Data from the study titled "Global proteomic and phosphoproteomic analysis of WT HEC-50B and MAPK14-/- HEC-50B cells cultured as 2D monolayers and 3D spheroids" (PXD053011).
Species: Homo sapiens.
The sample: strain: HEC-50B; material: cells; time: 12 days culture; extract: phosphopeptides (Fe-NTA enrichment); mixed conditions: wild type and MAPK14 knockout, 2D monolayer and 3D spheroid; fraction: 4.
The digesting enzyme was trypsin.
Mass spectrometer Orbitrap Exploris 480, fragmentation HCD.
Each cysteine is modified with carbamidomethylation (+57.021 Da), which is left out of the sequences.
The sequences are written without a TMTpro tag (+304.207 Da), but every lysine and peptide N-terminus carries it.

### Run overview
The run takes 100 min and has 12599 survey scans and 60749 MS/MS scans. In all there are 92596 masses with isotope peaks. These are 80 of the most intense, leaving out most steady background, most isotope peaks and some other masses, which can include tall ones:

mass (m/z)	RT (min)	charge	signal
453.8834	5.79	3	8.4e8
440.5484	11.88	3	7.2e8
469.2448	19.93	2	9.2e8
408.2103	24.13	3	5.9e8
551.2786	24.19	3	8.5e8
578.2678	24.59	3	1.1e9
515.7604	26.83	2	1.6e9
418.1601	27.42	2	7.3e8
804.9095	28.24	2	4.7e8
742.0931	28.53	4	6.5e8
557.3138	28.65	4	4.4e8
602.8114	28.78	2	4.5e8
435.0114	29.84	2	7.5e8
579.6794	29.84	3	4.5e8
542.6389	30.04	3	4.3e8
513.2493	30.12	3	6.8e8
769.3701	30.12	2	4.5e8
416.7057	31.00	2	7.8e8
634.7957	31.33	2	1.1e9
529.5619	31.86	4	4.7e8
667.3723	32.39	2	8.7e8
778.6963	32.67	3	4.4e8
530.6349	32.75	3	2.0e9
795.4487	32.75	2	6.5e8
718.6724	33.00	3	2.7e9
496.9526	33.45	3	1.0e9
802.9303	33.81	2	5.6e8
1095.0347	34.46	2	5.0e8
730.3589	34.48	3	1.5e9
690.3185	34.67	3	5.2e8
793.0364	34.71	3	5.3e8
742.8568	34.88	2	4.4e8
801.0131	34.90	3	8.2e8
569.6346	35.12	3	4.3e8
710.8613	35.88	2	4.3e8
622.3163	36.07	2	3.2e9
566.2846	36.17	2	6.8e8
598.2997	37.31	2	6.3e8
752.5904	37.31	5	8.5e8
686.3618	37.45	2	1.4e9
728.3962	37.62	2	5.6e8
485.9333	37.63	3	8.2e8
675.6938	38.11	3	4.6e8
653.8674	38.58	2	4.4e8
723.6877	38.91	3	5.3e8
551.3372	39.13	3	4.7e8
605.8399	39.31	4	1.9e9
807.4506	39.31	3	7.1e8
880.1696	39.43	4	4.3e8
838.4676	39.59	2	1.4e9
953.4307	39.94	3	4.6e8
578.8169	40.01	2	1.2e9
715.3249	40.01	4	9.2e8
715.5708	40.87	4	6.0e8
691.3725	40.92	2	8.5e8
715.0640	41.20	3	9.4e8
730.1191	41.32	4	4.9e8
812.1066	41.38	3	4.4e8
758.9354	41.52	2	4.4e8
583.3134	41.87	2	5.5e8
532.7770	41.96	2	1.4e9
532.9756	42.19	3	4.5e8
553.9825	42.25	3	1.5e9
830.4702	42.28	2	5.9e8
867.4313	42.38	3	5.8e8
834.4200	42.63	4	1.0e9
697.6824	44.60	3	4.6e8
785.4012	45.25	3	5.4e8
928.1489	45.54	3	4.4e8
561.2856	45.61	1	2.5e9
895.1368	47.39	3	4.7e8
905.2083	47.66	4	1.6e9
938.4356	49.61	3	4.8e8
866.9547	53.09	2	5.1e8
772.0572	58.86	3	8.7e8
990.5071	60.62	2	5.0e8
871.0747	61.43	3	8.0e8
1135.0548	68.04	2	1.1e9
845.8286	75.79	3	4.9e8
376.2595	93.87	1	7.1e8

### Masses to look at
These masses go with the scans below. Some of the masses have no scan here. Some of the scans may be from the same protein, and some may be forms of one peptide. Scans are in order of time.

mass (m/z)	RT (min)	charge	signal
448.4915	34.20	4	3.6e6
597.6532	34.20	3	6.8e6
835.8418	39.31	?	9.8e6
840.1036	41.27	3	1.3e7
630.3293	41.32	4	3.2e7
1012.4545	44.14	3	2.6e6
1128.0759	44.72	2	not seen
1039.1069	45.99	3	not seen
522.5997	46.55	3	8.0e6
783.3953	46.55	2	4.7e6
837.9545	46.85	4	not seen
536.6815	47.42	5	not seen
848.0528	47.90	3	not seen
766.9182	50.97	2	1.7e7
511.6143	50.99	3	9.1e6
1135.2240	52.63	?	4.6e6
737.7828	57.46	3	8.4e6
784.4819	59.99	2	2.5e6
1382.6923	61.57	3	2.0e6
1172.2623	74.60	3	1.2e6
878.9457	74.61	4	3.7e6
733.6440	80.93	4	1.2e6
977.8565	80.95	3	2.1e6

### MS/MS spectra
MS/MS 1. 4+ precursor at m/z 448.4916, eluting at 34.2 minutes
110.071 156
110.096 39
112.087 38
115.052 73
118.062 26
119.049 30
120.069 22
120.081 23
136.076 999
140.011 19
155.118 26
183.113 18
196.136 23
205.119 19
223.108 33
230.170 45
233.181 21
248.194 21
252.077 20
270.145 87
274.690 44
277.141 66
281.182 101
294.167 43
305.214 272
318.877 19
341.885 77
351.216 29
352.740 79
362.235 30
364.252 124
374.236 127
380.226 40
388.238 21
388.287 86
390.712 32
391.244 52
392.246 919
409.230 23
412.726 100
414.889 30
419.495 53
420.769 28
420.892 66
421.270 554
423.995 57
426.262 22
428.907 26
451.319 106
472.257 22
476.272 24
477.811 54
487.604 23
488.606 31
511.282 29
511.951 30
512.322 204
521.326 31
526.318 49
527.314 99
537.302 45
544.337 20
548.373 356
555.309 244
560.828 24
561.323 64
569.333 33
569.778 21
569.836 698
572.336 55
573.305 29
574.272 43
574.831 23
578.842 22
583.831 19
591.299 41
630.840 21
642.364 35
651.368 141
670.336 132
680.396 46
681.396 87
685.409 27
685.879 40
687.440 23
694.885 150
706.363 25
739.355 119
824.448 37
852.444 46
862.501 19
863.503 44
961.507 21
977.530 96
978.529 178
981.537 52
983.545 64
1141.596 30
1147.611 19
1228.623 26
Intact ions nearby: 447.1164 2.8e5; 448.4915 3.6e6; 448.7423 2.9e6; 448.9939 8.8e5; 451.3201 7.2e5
Rank 1: SYDS(+79.97)LHRPK [99%]
Peak annotations: 451.319 (y1) | 548.373 (y2) | 274.690 (y2(2+)) | 352.740 (y3(2+)) | 421.270 (y4(2+)) | 281.182 (y4(3+)) | 477.811 (y5(2+)) | 318.877 (y5(3+)) | 392.246 (b1) | 555.309 (b2) | 670.336 (b3) | 687.440 (y3-NH3) | 512.322 (y6-H3PO4(2+)) | 569.836 (y7-H3PO4(2+)) | 651.368 (y8-H3PO4(2+)) | 537.302 (b2-H2O) | 739.355 (b4-H3PO4) | 852.444 (b5-H3PO4) | 573.305 (b7-H3PO4(2+)) | 364.252 (a1) | 527.314 (a2) | 423.995 (p-H3PO4(4+)) | 294.167 (HR internal) | 110.071 (immonium H) | 112.087 (immonium R-NH3) | 136.076 (immonium Y) | 305.214 (tag ion)

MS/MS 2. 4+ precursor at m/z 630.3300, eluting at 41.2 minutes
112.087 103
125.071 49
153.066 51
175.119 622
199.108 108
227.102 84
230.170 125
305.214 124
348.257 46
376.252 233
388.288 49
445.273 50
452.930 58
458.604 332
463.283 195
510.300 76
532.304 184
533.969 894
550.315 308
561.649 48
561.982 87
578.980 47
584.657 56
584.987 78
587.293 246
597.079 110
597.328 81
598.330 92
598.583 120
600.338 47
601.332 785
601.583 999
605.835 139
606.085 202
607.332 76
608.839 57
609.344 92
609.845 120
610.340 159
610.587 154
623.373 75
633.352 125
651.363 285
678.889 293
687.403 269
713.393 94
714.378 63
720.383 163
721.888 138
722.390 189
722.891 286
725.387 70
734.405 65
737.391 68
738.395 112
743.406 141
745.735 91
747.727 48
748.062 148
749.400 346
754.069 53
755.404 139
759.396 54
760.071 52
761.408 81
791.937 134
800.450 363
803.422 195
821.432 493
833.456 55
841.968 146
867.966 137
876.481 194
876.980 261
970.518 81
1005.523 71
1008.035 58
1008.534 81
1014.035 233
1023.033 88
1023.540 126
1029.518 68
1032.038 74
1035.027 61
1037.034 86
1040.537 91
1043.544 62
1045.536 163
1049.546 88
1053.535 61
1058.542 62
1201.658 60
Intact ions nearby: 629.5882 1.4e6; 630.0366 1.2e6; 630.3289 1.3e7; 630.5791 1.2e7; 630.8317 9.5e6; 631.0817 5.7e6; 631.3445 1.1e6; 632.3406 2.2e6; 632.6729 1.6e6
Rank 1: ASSTST(+79.97)PEPTRKPWER [98%]
Peak annotations: 175.119 (y1) | 587.293 (y4) | 510.300 (y5(2+)) | 687.403 (y8(2+)) | 458.604 (y8(3+)) | 800.450 (y10(2+)) | 533.969 (y10(3+)) | 376.252 (b1) | 463.283 (b2) | 550.315 (b3) | 651.363 (b4) | 738.395 (b5) | 678.889 (y8-NH3(2+)) | 743.406 (y9-NH3(2+)) | 791.937 (y10-NH3(2+)) | 841.968 (y11-H3PO4(2+)) | 1023.033 (y15-H3PO4(2+)) | 445.273 (b2-H2O) | 532.304 (b3-H2O) | 633.352 (b4-H2O) | 720.383 (b5-H2O) | 821.432 (b6-H3PO4) | 348.257 (a1) | 623.373 (a4) | 605.835 (p-H3PO4(4+)) | 199.108 (PT internal) | 227.102 (PE internal) | 112.087 (immonium R-NH3) | 305.214 (tag ion) | 606.085 (p-H3PO4(4+) 13C) | 1023.540 (y15-H3PO4(2+) 13C)

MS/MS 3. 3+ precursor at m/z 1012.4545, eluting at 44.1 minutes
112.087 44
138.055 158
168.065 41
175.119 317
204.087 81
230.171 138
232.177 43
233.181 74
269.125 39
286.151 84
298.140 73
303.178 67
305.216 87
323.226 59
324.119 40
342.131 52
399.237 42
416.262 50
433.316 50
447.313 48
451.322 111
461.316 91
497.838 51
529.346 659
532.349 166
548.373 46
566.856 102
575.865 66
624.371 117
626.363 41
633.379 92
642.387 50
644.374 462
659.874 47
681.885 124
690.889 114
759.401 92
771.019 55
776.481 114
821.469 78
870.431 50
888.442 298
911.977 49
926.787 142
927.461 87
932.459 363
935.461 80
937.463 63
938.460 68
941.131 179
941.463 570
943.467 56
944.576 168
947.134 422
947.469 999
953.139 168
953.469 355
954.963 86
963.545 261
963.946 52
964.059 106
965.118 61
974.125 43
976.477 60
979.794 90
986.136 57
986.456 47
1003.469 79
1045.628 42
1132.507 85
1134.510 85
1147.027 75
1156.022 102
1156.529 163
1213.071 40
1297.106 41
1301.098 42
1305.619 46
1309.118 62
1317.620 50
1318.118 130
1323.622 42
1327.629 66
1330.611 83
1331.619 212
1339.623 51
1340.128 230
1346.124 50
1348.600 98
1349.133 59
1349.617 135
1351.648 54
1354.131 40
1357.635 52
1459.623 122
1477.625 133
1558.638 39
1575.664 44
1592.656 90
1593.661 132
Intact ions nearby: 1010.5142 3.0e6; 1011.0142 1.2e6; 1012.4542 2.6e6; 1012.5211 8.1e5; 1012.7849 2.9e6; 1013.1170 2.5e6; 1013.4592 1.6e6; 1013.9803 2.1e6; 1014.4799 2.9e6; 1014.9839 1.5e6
Rank 1: RKTS(+79.97)SDDES(+79.97)EEDEDDLLQR [90%]; RKTSS(+79.97)DDES(+79.97)EEDEDDLLQR [5%]
Positional isomers that this scan does not fully resolve.
Peak annotations under the best match: 175.119 (y1) | 303.178 (y2) | 416.262 (y3) | 529.346 (y4) | 644.374 (y5) | 759.401 (y6) | 888.442 (y7) | 1003.469 (y8) | 1132.507 (y9) | 461.316 (b1) | 447.313 (b2(2+)) | 497.838 (b3(2+)) | 286.151 (y2-NH3) | 399.237 (y3-NH3) | 626.363 (y5-H2O) | 870.431 (y7-H2O) | 1459.623 (y12-H3PO4) | 532.349 (b4-H3PO4(2+)) | 575.865 (b5-H3PO4(2+)) | 633.379 (b6-H3PO4(2+)) | 690.889 (b7-H3PO4(2+)) | 979.794 (p-H3PO4(3+)) | 112.087 (immonium R-NH3) | 305.216 (tag ion)

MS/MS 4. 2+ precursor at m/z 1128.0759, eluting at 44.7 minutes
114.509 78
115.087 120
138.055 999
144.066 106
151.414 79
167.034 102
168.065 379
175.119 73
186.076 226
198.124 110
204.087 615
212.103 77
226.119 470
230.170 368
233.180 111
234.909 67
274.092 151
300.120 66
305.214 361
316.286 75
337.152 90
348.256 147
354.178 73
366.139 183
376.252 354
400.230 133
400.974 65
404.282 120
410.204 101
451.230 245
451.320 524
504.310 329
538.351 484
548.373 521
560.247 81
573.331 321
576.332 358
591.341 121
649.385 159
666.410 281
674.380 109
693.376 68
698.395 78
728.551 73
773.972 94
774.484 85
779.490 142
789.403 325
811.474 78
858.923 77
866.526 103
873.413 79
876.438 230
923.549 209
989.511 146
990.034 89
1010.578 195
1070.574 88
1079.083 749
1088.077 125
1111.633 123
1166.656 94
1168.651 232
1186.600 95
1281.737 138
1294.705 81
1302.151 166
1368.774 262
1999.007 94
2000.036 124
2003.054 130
Rank 1: AQST(+79.97)DSLGTSGSLQSK [80%]; AQS(+79.97)TDSLGTSGSLQSK [15%]; AQSTDS(+79.97)LGTSGSLQSK [5%]
Positional isomers that this scan does not fully resolve.
Peak annotations under the best match: 451.320 (y1) | 538.351 (y2) | 666.410 (y3) | 779.490 (y4) | 866.526 (y5) | 923.549 (y6) | 1010.578 (y7) | 1111.633 (y8) | 1168.651 (y9) | 1281.737 (y10) | 1368.774 (y11) | 376.252 (b1) | 504.310 (b2) | 591.341 (b3) | 649.385 (y3-NH3) | 573.331 (b3-H2O) | 674.380 (b4-H3PO4) | 789.403 (b5-H3PO4) | 989.511 (b7-H3PO4) | 348.256 (a1) | 1079.083 (p-H3PO4(2+)) | 305.214 (tag ion)

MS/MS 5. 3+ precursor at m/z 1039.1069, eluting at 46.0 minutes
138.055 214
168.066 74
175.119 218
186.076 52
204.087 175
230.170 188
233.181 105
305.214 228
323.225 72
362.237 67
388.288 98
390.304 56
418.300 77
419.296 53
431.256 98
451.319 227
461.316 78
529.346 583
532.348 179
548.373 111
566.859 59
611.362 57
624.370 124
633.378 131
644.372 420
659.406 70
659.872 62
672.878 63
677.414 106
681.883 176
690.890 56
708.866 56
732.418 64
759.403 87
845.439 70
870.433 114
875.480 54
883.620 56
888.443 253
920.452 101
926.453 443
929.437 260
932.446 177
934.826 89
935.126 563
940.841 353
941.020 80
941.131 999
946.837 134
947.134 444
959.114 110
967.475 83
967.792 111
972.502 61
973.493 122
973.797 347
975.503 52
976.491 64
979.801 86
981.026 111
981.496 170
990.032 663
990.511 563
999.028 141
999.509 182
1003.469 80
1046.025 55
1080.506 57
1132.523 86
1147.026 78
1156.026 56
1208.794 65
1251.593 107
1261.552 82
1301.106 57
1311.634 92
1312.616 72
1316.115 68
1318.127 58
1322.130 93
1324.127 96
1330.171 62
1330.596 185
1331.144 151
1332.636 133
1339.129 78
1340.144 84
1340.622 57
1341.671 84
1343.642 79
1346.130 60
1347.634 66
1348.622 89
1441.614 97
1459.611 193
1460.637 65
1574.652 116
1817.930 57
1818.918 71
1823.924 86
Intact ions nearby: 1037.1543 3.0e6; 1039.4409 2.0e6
Relative to scan 3, the neutral mass is about 79.96 Da heavier. Recurring here: that scan's b1, y1, y4, y5, y6, y7, y8 and y9.
Rank 1: RKTS(+79.97)S(+79.97)DDES(+79.97)EEDEDDLLQR [80%]; RKT(+79.97)SS(+79.97)DDES(+79.97)EEDEDDLLQR [10%]
Positional isomers that this scan does not fully resolve.
Peak annotations under the best match: 175.119 (y1) | 529.346 (y4) | 644.372 (y5) | 759.403 (y6) | 888.443 (y7) | 1003.469 (y8) | 1132.523 (y9) | 1261.552 (y10) | 461.316 (b1) | 870.433 (y7-H2O) | 1459.611 (y12-H3PO4) | 1574.652 (y13-H3PO4) | 532.348 (b4-H3PO4(2+)) | 1311.634 (b5-NH3) | 305.214 (tag ion)

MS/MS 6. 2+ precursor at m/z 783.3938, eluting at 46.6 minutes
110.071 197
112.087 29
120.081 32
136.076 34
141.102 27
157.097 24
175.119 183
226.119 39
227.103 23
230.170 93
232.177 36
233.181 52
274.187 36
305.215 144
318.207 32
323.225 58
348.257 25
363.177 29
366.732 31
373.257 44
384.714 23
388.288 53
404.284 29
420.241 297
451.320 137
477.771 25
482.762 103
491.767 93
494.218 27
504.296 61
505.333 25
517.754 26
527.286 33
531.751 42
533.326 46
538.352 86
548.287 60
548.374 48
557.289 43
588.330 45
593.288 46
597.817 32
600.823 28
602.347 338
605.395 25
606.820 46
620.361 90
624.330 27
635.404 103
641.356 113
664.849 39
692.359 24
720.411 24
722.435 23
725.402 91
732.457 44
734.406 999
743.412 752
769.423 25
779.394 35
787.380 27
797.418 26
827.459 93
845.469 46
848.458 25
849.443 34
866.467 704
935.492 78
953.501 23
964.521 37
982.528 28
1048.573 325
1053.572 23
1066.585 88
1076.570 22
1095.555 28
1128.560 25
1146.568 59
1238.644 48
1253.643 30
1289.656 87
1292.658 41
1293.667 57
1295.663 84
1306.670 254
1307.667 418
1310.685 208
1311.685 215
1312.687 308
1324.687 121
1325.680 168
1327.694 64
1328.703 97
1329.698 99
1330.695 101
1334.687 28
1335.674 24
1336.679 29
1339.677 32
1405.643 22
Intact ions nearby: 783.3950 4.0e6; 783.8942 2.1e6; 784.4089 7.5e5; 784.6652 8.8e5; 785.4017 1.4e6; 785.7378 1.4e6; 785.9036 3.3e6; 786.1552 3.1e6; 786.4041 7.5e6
Rank 1: DLS(+79.97)PQHMVVR [99%]
Peak annotations: 175.119 (y1) | 274.187 (y2) | 373.257 (y3) | 504.296 (y4) | 641.356 (y5) | 866.467 (y7) | 420.241 (b1) | 533.326 (b2) | 531.751 (b6(2+)) | 624.330 (y5-NH3) | 849.443 (y7-NH3) | 935.492 (y8-H3PO4) | 1048.573 (y9-H3PO4) | 602.347 (b3-H3PO4) | 827.459 (b5-H3PO4) | 964.521 (b6-H3PO4) | 482.762 (b6-H3PO4(2+)) | 1095.555 (b7-H3PO4) | 548.287 (b7-H3PO4(2+)) | 597.817 (b8-H3PO4(2+)) | 505.333 (a2) | 734.406 (p-H3PO4(2+)) | 226.119 (PQ internal) | 363.177 (PQH internal) | 494.218 (PQHM internal) | 593.288 (PQHMV internal) | 692.359 (PQHMVV internal) | 110.071 (immonium H) | 112.087 (immonium R-NH3) | 305.215 (tag ion)

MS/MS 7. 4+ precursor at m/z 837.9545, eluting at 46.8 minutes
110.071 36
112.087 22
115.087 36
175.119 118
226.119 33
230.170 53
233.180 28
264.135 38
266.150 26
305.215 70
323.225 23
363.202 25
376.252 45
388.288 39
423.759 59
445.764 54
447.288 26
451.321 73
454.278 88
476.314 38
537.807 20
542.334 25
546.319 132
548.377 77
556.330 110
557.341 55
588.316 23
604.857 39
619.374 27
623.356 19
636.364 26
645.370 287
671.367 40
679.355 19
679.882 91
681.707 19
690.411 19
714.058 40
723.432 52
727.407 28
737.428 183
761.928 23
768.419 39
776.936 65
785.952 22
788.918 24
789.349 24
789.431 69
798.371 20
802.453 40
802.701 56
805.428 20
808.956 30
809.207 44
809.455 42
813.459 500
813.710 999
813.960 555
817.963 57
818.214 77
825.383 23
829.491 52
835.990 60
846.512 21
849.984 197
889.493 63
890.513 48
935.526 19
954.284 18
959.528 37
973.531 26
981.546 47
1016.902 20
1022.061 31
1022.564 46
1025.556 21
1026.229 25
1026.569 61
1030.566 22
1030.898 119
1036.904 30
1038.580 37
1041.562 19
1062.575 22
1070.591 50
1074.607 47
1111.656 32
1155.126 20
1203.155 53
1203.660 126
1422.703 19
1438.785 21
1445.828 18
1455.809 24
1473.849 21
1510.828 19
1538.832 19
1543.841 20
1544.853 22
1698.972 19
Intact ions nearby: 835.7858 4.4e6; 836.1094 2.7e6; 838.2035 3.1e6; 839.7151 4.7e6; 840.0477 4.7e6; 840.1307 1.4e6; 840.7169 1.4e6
Rank 1: AATAARPPAPPPAPQPPS(+79.97)PTPSPPRPTLAR [95%]
Peak annotations: 175.119 (y1) | 557.341 (y5) | 454.278 (y8(2+)) | 546.319 (y10(2+)) | 645.370 (y12(2+)) | 376.252 (b1) | 447.288 (b2) | 619.374 (b4) | 690.411 (b5) | 846.512 (b6) | 423.759 (b6(2+)) | 1111.656 (b9) | 556.330 (b9(2+)) | 604.857 (b10(2+)) | 1473.849 (b13) | 737.428 (b13(2+)) | 785.952 (b14(2+)) | 1698.972 (b15) | 849.984 (b15(2+)) | 890.513 (y8-NH3) | 445.764 (y8-NH3(2+)) | 1074.607 (y10-NH3) | 537.807 (y10-NH3(2+)) | 636.364 (y12-H2O(2+)) | 679.882 (y13-H3PO4(2+)) | 1455.809 (y14-H3PO4) | 973.531 (y19-H3PO4(2+)) | 1022.061 (y20-H3PO4(2+)) | 1070.591 (y21-H3PO4(2+)) | 1203.155 (y24-H3PO4(2+)) | 829.491 (b6-NH3) | 981.546 (b18-H3PO4(2+)) | 813.459 (p-H3PO4(4+)) | 226.119 (PQ internal) | 266.150 (PPA internal) | 363.202 (PPAP internal) | 588.316 (PPPAPQ internal) | 112.087 (immonium R-NH3) | 305.215 (tag ion) | 813.710 (p-H3PO4(4+) 13C) | 813.960 (p-H3PO4(4+) 13C2) | 1022.564 (y20-H3PO4(2+) 13C) | 1203.660 (y24-H3PO4(2+) 13C)

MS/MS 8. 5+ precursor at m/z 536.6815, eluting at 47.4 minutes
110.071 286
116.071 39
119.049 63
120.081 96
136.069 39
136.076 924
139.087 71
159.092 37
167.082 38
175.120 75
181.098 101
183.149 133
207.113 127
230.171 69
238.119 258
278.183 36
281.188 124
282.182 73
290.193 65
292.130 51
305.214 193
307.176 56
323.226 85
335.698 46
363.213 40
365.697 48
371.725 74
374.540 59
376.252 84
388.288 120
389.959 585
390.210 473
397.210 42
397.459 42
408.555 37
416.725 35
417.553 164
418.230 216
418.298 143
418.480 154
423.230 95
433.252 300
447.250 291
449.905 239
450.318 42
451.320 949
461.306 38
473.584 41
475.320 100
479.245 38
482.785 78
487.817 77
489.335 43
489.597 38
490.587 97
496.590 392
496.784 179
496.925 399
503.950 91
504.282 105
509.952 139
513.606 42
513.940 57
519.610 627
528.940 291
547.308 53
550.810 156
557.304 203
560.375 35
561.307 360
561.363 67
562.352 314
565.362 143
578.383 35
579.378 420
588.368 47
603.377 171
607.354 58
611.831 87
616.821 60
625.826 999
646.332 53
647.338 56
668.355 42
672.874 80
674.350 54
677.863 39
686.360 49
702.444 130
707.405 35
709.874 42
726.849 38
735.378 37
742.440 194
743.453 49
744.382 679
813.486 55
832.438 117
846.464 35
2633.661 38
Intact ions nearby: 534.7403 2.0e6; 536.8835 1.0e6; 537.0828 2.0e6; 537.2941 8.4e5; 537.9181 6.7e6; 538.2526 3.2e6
Rank 1: IHGSGHVEEPAS(+79.97)PLAAYQK [99%]
Peak annotations: 451.320 (y1) | 579.378 (y2) | 290.193 (y2(2+)) | 742.440 (y3) | 371.725 (y3(2+)) | 813.486 (y4) | 418.298 (b1) | 278.183 (b2(2+)) | 447.250 (b6(2+)) | 496.784 (b7(2+)) | 561.307 (b8(2+)) | 374.540 (b8(3+)) | 625.826 (b9(2+)) | 417.553 (b9(3+)) | 674.350 (b10(2+)) | 449.905 (b10(3+)) | 709.874 (b11(2+)) | 473.584 (b11(3+)) | 562.352 (y2-NH3) | 363.213 (y3-NH3(2+)) | 616.821 (b9-H2O(2+)) | 744.382 (b12-H3PO4(2+)) | 282.182 (PLA internal) | 292.130 (YQ internal) | 110.071 (immonium H) | 136.076 (immonium Y) | 305.214 (tag ion)

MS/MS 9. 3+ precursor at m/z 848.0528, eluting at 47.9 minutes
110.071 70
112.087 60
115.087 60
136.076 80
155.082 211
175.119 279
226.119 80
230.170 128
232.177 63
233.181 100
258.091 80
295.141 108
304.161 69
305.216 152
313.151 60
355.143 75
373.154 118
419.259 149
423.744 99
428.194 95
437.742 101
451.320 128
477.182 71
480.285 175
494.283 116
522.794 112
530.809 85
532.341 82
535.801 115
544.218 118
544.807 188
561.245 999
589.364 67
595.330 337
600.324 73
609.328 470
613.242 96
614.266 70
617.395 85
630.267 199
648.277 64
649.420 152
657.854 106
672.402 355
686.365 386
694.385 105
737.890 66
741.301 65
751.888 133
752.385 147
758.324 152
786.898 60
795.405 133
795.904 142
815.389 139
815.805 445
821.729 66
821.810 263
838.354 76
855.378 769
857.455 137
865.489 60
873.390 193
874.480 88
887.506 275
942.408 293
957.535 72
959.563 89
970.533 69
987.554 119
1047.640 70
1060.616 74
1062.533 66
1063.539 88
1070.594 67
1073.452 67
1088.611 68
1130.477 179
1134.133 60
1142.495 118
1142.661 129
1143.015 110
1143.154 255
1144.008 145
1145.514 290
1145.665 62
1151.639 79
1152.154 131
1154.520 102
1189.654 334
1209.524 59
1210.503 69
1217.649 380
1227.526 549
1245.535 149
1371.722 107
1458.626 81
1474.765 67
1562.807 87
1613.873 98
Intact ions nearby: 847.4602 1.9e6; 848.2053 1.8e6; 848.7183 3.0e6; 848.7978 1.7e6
Rank 1: RYSYLTEPGMSPQS(+79.97)PCER [98%]
Peak annotations: 175.119 (y1) | 304.161 (y2) | 561.245 (y4) | 477.182 (y7(2+)) | 874.480 (b4) | 437.742 (b4(2+)) | 987.554 (b5) | 494.283 (b5(2+)) | 1088.611 (b6) | 544.807 (b6(2+)) | 1217.649 (b7) | 609.328 (b7(2+)) | 657.854 (b8(2+)) | 1371.722 (b9) | 686.365 (b9(2+)) | 751.888 (b10(2+)) | 795.405 (b11(2+)) | 544.218 (y4-NH3) | 630.267 (y5-H3PO4) | 758.324 (y6-H3PO4) | 855.378 (y7-H3PO4) | 428.194 (y7-H3PO4(2+)) | 942.408 (y8-H3PO4) | 1073.452 (y9-H3PO4) | 1130.477 (y10-H3PO4) | 1227.526 (y11-H3PO4) | 614.266 (y11-H3PO4(2+)) | 694.385 (b3-NH3) | 857.455 (b4-NH3) | 970.533 (b5-NH3) | 1070.594 (b6-H2O) | 535.801 (b6-H2O(2+)) | 600.324 (b7-H2O(2+)) | 959.563 (a5) | 1060.616 (a6) | 1189.654 (a7) | 815.389 (p-H3PO4(3+)) | 155.082 (PG internal) | 226.119 (PQ internal) | 258.091 (PC internal) | 295.141 (SPQ-H2O internal) | 313.151 (SPQ internal) | 373.154 (PGMS internal) | 112.087 (immonium R-NH3) | 136.076 (immonium Y) | 305.216 (tag ion) | 752.385 (b10(2+) 13C) | 795.904 (b11(2+) 13C)

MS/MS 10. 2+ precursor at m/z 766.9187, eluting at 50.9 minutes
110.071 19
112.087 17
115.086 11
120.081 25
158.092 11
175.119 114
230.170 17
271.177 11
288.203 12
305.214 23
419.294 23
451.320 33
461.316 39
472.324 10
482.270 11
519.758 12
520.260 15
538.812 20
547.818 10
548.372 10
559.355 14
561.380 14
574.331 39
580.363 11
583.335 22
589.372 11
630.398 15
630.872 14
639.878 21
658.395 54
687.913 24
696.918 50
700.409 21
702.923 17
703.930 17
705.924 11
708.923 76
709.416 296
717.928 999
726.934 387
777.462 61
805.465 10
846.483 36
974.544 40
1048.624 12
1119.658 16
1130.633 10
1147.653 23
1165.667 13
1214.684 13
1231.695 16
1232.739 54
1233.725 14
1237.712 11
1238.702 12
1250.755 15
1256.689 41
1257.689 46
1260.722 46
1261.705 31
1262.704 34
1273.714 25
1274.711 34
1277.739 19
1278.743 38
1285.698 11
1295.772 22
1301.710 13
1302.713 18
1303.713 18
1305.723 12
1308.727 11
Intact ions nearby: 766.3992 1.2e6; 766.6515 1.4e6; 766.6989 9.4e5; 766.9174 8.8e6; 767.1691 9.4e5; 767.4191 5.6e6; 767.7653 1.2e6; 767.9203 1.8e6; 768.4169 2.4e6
Rank 1: RQS(+79.97)FASLALR [99%]
Peak annotations: 175.119 (y1) | 288.203 (y2) | 472.324 (y4) | 559.355 (y5) | 630.398 (y6) | 777.462 (y7) | 461.316 (b1) | 589.372 (b2) | 158.092 (y1-NH3) | 271.177 (y2-NH3) | 846.483 (y8-H3PO4) | 974.544 (y9-H3PO4) | 658.395 (b3-H3PO4) | 805.465 (b4-H3PO4) | 482.270 (b6-H3PO4(2+)) | 538.812 (b7-H3PO4(2+)) | 1147.653 (b8-H3PO4) | 574.331 (b8-H3PO4(2+)) | 630.872 (b9-H3PO4(2+)) | 561.380 (a2) | 717.928 (p-H3PO4(2+)) | 112.087 (immonium R-NH3) | 120.081 (immonium F) | 305.214 (tag ion)

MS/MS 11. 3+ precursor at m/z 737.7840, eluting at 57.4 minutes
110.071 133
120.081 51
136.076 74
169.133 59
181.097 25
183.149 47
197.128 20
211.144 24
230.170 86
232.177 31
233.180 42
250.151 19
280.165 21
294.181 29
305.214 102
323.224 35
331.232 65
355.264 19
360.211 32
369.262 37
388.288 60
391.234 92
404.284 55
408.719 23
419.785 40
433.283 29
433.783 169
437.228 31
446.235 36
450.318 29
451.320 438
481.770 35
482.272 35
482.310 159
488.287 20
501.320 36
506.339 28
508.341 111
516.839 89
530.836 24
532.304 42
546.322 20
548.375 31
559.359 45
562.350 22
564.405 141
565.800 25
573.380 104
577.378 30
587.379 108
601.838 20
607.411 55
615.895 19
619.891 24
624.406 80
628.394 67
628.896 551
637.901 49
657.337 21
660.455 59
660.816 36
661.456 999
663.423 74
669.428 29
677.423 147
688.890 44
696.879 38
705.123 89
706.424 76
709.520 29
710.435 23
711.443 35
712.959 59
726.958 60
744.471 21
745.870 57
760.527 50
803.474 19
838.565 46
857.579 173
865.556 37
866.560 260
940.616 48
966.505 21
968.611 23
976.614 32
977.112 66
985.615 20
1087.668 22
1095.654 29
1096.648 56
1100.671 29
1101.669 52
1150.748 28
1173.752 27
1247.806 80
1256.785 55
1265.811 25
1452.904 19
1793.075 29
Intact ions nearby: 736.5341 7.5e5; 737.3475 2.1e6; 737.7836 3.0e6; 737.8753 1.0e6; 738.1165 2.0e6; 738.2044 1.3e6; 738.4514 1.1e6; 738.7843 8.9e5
Rank 1: KEPPLT(+79.97)PVPLK [99%]
Peak annotations: 451.320 (y1) | 564.405 (y2) | 661.456 (y3) | 331.232 (y3(2+)) | 760.527 (y4) | 857.579 (y5) | 369.262 (b1(2+)) | 866.560 (b2) | 433.783 (b2(2+)) | 482.310 (b3(2+)) | 530.836 (b4(2+)) | 1173.752 (b5) | 587.379 (b5(2+)) | 940.616 (y6-H3PO4) | 1150.748 (y8-H3PO4) | 1247.806 (y9-H3PO4) | 624.406 (y9-H3PO4(2+)) | 1256.785 (b6-H3PO4) | 628.896 (b6-H3PO4(2+)) | 677.423 (b7-H3PO4(2+)) | 1452.904 (b8-H3PO4) | 726.958 (b8-H3PO4(2+)) | 709.520 (a1) | 838.565 (a2) | 705.123 (p-H3PO4(3+)) | 169.133 (PV-CO internal) | 183.149 (PL-CO internal) | 197.128 (PV internal) | 211.144 (PL internal) | 294.181 (PVP internal) | 305.214 (tag ion)

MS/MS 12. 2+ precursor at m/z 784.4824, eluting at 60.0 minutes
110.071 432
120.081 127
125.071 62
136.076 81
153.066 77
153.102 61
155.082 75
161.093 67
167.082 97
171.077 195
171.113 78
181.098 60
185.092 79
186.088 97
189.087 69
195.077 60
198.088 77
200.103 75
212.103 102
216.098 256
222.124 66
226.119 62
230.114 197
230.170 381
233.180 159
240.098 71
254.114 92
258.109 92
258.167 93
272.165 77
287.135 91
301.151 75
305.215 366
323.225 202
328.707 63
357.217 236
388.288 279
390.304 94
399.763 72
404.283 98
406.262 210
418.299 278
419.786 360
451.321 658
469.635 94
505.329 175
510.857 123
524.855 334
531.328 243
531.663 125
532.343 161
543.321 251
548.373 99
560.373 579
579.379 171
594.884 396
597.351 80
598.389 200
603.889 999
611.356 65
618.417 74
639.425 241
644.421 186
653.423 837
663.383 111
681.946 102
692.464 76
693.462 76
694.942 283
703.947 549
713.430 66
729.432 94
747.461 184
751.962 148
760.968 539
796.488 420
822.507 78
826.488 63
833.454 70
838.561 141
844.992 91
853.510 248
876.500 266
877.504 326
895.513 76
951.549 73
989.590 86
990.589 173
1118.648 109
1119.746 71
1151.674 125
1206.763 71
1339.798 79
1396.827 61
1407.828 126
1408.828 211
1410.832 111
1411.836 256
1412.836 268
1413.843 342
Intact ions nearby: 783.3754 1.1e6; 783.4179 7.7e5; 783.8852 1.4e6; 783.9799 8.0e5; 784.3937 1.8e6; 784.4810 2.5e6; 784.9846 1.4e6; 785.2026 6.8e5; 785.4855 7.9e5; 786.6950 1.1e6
Rank 1: ISLEEQLK [80%]; ISLEELQK [10%]
The peaks leave doubt about the order of one residue pair.
Peak annotations under the best match: 451.321 (y1) | 692.464 (y3) | 418.299 (b1) | 505.329 (b2) | 618.417 (b3) | 747.461 (b4) | 876.500 (b5) | 390.304 (a1) | 305.215 (tag ion)

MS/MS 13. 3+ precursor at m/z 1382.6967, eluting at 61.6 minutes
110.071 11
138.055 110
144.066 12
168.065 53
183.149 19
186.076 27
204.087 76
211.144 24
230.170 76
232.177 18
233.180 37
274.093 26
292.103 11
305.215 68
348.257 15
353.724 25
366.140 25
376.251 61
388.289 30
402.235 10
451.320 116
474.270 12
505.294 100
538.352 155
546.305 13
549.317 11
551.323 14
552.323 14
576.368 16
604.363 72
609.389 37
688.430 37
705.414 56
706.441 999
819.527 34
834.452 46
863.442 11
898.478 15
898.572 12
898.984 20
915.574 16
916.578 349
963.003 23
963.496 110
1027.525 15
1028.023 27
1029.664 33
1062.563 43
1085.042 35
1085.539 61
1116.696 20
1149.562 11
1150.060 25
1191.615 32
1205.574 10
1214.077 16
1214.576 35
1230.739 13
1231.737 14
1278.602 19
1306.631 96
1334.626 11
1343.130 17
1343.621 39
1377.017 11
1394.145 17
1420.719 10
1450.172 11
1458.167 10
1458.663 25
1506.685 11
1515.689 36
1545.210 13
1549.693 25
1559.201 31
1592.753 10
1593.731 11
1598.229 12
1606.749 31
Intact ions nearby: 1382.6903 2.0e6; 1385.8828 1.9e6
Rank 1: none found

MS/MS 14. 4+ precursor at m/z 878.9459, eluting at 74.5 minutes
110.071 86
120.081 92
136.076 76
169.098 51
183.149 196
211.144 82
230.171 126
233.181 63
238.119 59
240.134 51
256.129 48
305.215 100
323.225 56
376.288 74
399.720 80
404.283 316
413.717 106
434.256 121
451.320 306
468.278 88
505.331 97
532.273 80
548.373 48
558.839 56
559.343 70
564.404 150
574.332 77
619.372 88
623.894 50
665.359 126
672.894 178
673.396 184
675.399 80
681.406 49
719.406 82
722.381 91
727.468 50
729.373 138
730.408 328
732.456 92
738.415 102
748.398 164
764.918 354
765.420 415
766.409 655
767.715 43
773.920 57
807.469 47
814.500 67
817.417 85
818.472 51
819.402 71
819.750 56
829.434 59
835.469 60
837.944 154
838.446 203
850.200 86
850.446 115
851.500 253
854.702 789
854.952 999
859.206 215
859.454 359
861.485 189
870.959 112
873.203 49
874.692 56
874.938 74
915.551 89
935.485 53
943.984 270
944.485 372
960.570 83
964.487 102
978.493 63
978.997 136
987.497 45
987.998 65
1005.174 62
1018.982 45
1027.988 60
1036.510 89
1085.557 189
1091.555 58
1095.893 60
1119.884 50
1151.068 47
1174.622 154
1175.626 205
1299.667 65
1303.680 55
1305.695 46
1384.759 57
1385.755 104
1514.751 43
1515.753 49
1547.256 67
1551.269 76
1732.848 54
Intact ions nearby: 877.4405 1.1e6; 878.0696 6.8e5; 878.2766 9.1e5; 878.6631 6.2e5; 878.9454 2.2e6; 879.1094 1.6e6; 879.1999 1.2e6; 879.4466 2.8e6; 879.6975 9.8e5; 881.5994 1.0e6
Rank 1: VTGGLLDRLDDS(+79.97)PDQCRDSITSYLK [99%]
Peak annotations: 451.320 (y1) | 564.404 (y2) | 727.468 (y3) | 814.500 (y4) | 915.551 (y5) | 773.920 (y10(2+)) | 837.944 (y11(2+)) | 943.984 (y13(2+)) | 404.283 (b1) | 505.331 (b2) | 619.372 (b4) | 732.456 (b5) | 960.570 (b7) | 558.839 (b8(2+)) | 672.894 (b10(2+)) | 730.408 (b11(2+)) | 829.434 (y11-NH3(2+)) | 978.493 (y14-H3PO4(2+)) | 764.918 (b12-H3PO4(2+)) | 870.959 (b14-H3PO4(2+)) | 376.288 (a1) | 874.692 (p-NH3(4+)) | 136.076 (immonium Y) | 305.215 (tag ion) | 559.343 (b8(2+) 13C) | 673.396 (b10(2+) 13C) | 765.420 (b12-H3PO4(2+) 13C) | 838.446 (y11(2+) 13C) | 874.938 (p-NH3(4+) 13C) | 944.485 (y13(2+) 13C) | 978.997 (y14-H3PO4(2+) 13C)

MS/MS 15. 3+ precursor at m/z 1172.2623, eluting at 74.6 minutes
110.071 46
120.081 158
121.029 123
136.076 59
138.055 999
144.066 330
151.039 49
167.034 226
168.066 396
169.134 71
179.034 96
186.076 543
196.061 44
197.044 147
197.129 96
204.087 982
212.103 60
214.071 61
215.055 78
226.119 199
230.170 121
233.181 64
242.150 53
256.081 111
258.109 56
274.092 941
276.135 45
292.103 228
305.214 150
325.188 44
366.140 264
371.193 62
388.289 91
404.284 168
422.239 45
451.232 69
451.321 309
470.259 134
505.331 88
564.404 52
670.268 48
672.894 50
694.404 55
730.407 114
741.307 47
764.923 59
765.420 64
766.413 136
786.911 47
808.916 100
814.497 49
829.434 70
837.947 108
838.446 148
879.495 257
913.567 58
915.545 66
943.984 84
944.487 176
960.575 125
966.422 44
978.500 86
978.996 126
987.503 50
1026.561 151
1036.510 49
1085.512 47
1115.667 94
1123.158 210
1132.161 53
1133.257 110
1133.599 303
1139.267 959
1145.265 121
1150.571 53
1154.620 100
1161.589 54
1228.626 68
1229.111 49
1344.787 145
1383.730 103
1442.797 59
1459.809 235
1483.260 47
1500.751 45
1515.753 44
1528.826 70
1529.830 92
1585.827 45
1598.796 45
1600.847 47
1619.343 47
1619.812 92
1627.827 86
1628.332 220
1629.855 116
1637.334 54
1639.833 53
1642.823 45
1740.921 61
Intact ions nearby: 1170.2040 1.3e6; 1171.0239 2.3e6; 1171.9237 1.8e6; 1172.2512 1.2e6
Rank 1: VTGGLLDRLDDS(+79.97)PDQCRDSITSYLK with an M+2 precursor [99%]
Peak annotations: 451.321 (y1) | 564.404 (y2) | 814.497 (y4) | 915.545 (y5) | 1115.667 (y7) | 837.947 (y11(2+)) | 943.984 (y13(2+)) | 404.284 (b1) | 505.331 (b2) | 960.575 (b7) | 1344.787 (b10) | 672.894 (b10(2+)) | 1459.809 (b11) | 730.407 (b11(2+)) | 829.434 (y11-NH3(2+)) | 978.500 (y14-H3PO4(2+)) | 1442.797 (b11-NH3) | 1528.826 (b12-H3PO4) | 764.923 (b12-H3PO4(2+)) | 1740.921 (b14-H3PO4) | 1150.571 (b18-H3PO4(2+)) | 136.076 (immonium Y) | 305.214 (tag ion) | 765.420 (b12-H3PO4(2+) 13C) | 838.446 (y11(2+) 13C) | 944.487 (y13(2+) 13C) | 978.996 (y14-H3PO4(2+) 13C) | 1529.830 (b12-H3PO4 13C)

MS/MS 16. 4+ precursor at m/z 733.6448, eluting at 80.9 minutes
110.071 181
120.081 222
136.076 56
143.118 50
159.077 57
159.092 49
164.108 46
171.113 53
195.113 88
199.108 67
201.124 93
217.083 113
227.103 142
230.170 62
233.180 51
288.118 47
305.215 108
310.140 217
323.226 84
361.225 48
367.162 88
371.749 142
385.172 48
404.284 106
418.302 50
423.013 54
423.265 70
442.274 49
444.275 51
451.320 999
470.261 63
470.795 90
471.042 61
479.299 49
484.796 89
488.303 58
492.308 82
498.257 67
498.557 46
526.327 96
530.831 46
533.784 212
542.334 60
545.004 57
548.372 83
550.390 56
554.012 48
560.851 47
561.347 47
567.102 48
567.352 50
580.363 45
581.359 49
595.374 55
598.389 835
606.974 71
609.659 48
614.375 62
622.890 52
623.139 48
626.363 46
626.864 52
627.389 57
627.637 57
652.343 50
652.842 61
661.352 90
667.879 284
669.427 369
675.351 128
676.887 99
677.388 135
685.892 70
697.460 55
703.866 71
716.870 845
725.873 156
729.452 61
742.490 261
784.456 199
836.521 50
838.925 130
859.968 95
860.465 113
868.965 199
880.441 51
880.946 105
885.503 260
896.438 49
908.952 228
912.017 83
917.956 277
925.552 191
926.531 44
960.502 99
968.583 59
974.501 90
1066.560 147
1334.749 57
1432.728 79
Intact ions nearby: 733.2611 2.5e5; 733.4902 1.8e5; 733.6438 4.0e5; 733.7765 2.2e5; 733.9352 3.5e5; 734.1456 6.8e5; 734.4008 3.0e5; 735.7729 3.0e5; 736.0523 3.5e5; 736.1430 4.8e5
Rank 1: VRLS(+79.97)PEPWTPETGLVTDAFK [99%]
Peak annotations: 451.320 (y1) | 598.389 (y2) | 669.427 (y3) | 784.456 (y4) | 885.503 (y5) | 404.284 (b1) | 1066.560 (b6) | 533.784 (b6(2+)) | 675.351 (b8(2+)) | 725.873 (b9(2+)) | 838.925 (b11(2+)) | 917.956 (b13(2+)) | 974.501 (b14(2+)) | 581.359 (y2-NH3) | 742.490 (b4-H3PO4) | 371.749 (b4-H3PO4(2+)) | 968.583 (b6-H3PO4) | 484.796 (b6-H3PO4(2+)) | 626.363 (b8-H3PO4(2+)) | 1432.728 (b9-H2O) | 676.887 (b9-H3PO4(2+)) | 716.870 (b9-H2O(2+)) | 880.441 (b12-H2O(2+)) | 868.965 (b13-H3PO4(2+)) | 908.952 (b13-H2O(2+)) | 143.118 (GL-CO internal) | 159.077 (TG internal) | 171.113 (GL internal) | 199.108 (TP internal) | 201.124 (VT internal) | 217.083 (TD internal) | 227.103 (PE internal) | 288.118 (ETG internal) | 385.172 (PETG internal) | 498.257 (PETGL internal) | 120.081 (immonium F) | 159.092 (immonium W) | 305.215 (tag ion) | 626.864 (b8-H3PO4(2+) 13C) | 677.388 (b9-H3PO4(2+) 13C) | 880.946 (b12-H2O(2+) 13C)

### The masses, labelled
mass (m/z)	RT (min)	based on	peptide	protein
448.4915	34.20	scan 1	SYDS(+79.97)LHRPK	ENAH
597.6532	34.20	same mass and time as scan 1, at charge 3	SYDS(+79.97)LHRPK	ENAH
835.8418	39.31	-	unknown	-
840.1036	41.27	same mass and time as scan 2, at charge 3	ASSTST(+79.97)PEPTRKPWER	ENAH
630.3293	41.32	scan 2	ASSTST(+79.97)PEPTRKPWER	ENAH
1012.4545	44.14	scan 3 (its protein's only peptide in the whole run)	RKTS(+79.97)SDDES(+79.97)EEDEDDLLQR (site uncertain)	UTP18 (rests on one peptide)
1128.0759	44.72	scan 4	AQST(+79.97)DSLGTSGSLQSK (site uncertain)	RABEP1
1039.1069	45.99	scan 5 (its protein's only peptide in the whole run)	RKTS(+79.97)S(+79.97)DDES(+79.97)EEDEDDLLQR (site uncertain)	UTP18 (rests on one peptide)
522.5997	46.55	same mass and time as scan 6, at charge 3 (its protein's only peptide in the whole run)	DLS(+79.97)PQHMVVR	HARS2 (rests on one peptide)
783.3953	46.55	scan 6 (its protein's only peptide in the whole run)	DLS(+79.97)PQHMVVR	HARS2 (rests on one peptide)
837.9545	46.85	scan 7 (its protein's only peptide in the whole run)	AATAARPPAPPPAPQPPS(+79.97)PTPSPPRPTLAR	AKT1S1 (rests on one peptide)
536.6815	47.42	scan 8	IHGSGHVEEPAS(+79.97)PLAAYQK	ANK3
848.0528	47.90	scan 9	RYSYLTEPGMSPQS(+79.97)PCER	a variant or close relative of ANK3
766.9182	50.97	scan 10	RQS(+79.97)FASLALR	ANK3
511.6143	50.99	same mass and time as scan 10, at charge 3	RQS(+79.97)FASLALR	ANK3
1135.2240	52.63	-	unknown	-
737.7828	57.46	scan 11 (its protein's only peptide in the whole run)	KEPPLT(+79.97)PVPLK	POLA1 (rests on one peptide)
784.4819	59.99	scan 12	ISLEEQLK (uncertain)	RABEP1, if the peptide is right
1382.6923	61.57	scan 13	unknown	-
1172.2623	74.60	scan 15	VTGGLLDRLDDS(+79.97)PDQCRDSITSYLK with an M+2 precursor	ANK3
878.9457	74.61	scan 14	VTGGLLDRLDDS(+79.97)PDQCRDSITSYLK	ANK3
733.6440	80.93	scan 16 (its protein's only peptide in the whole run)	VRLS(+79.97)PEPWTPETGLVTDAFK	ACSL4 (rests on one peptide)
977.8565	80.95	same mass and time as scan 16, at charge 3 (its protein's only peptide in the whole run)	VRLS(+79.97)PEPWTPETGLVTDAFK	ACSL4 (rests on one peptide)

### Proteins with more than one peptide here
- Scans 1 and 2: 2 peptides of Protein enabled homolog (ENAH, Q8N8S7). These scans cover residues 484-499 and 528-536 of its 591 residues.
- Scans 8, 9, 10, 14 and 15: 4 peptides of Ankyrin-3 (ANK3, Q12955) or of its close relatives.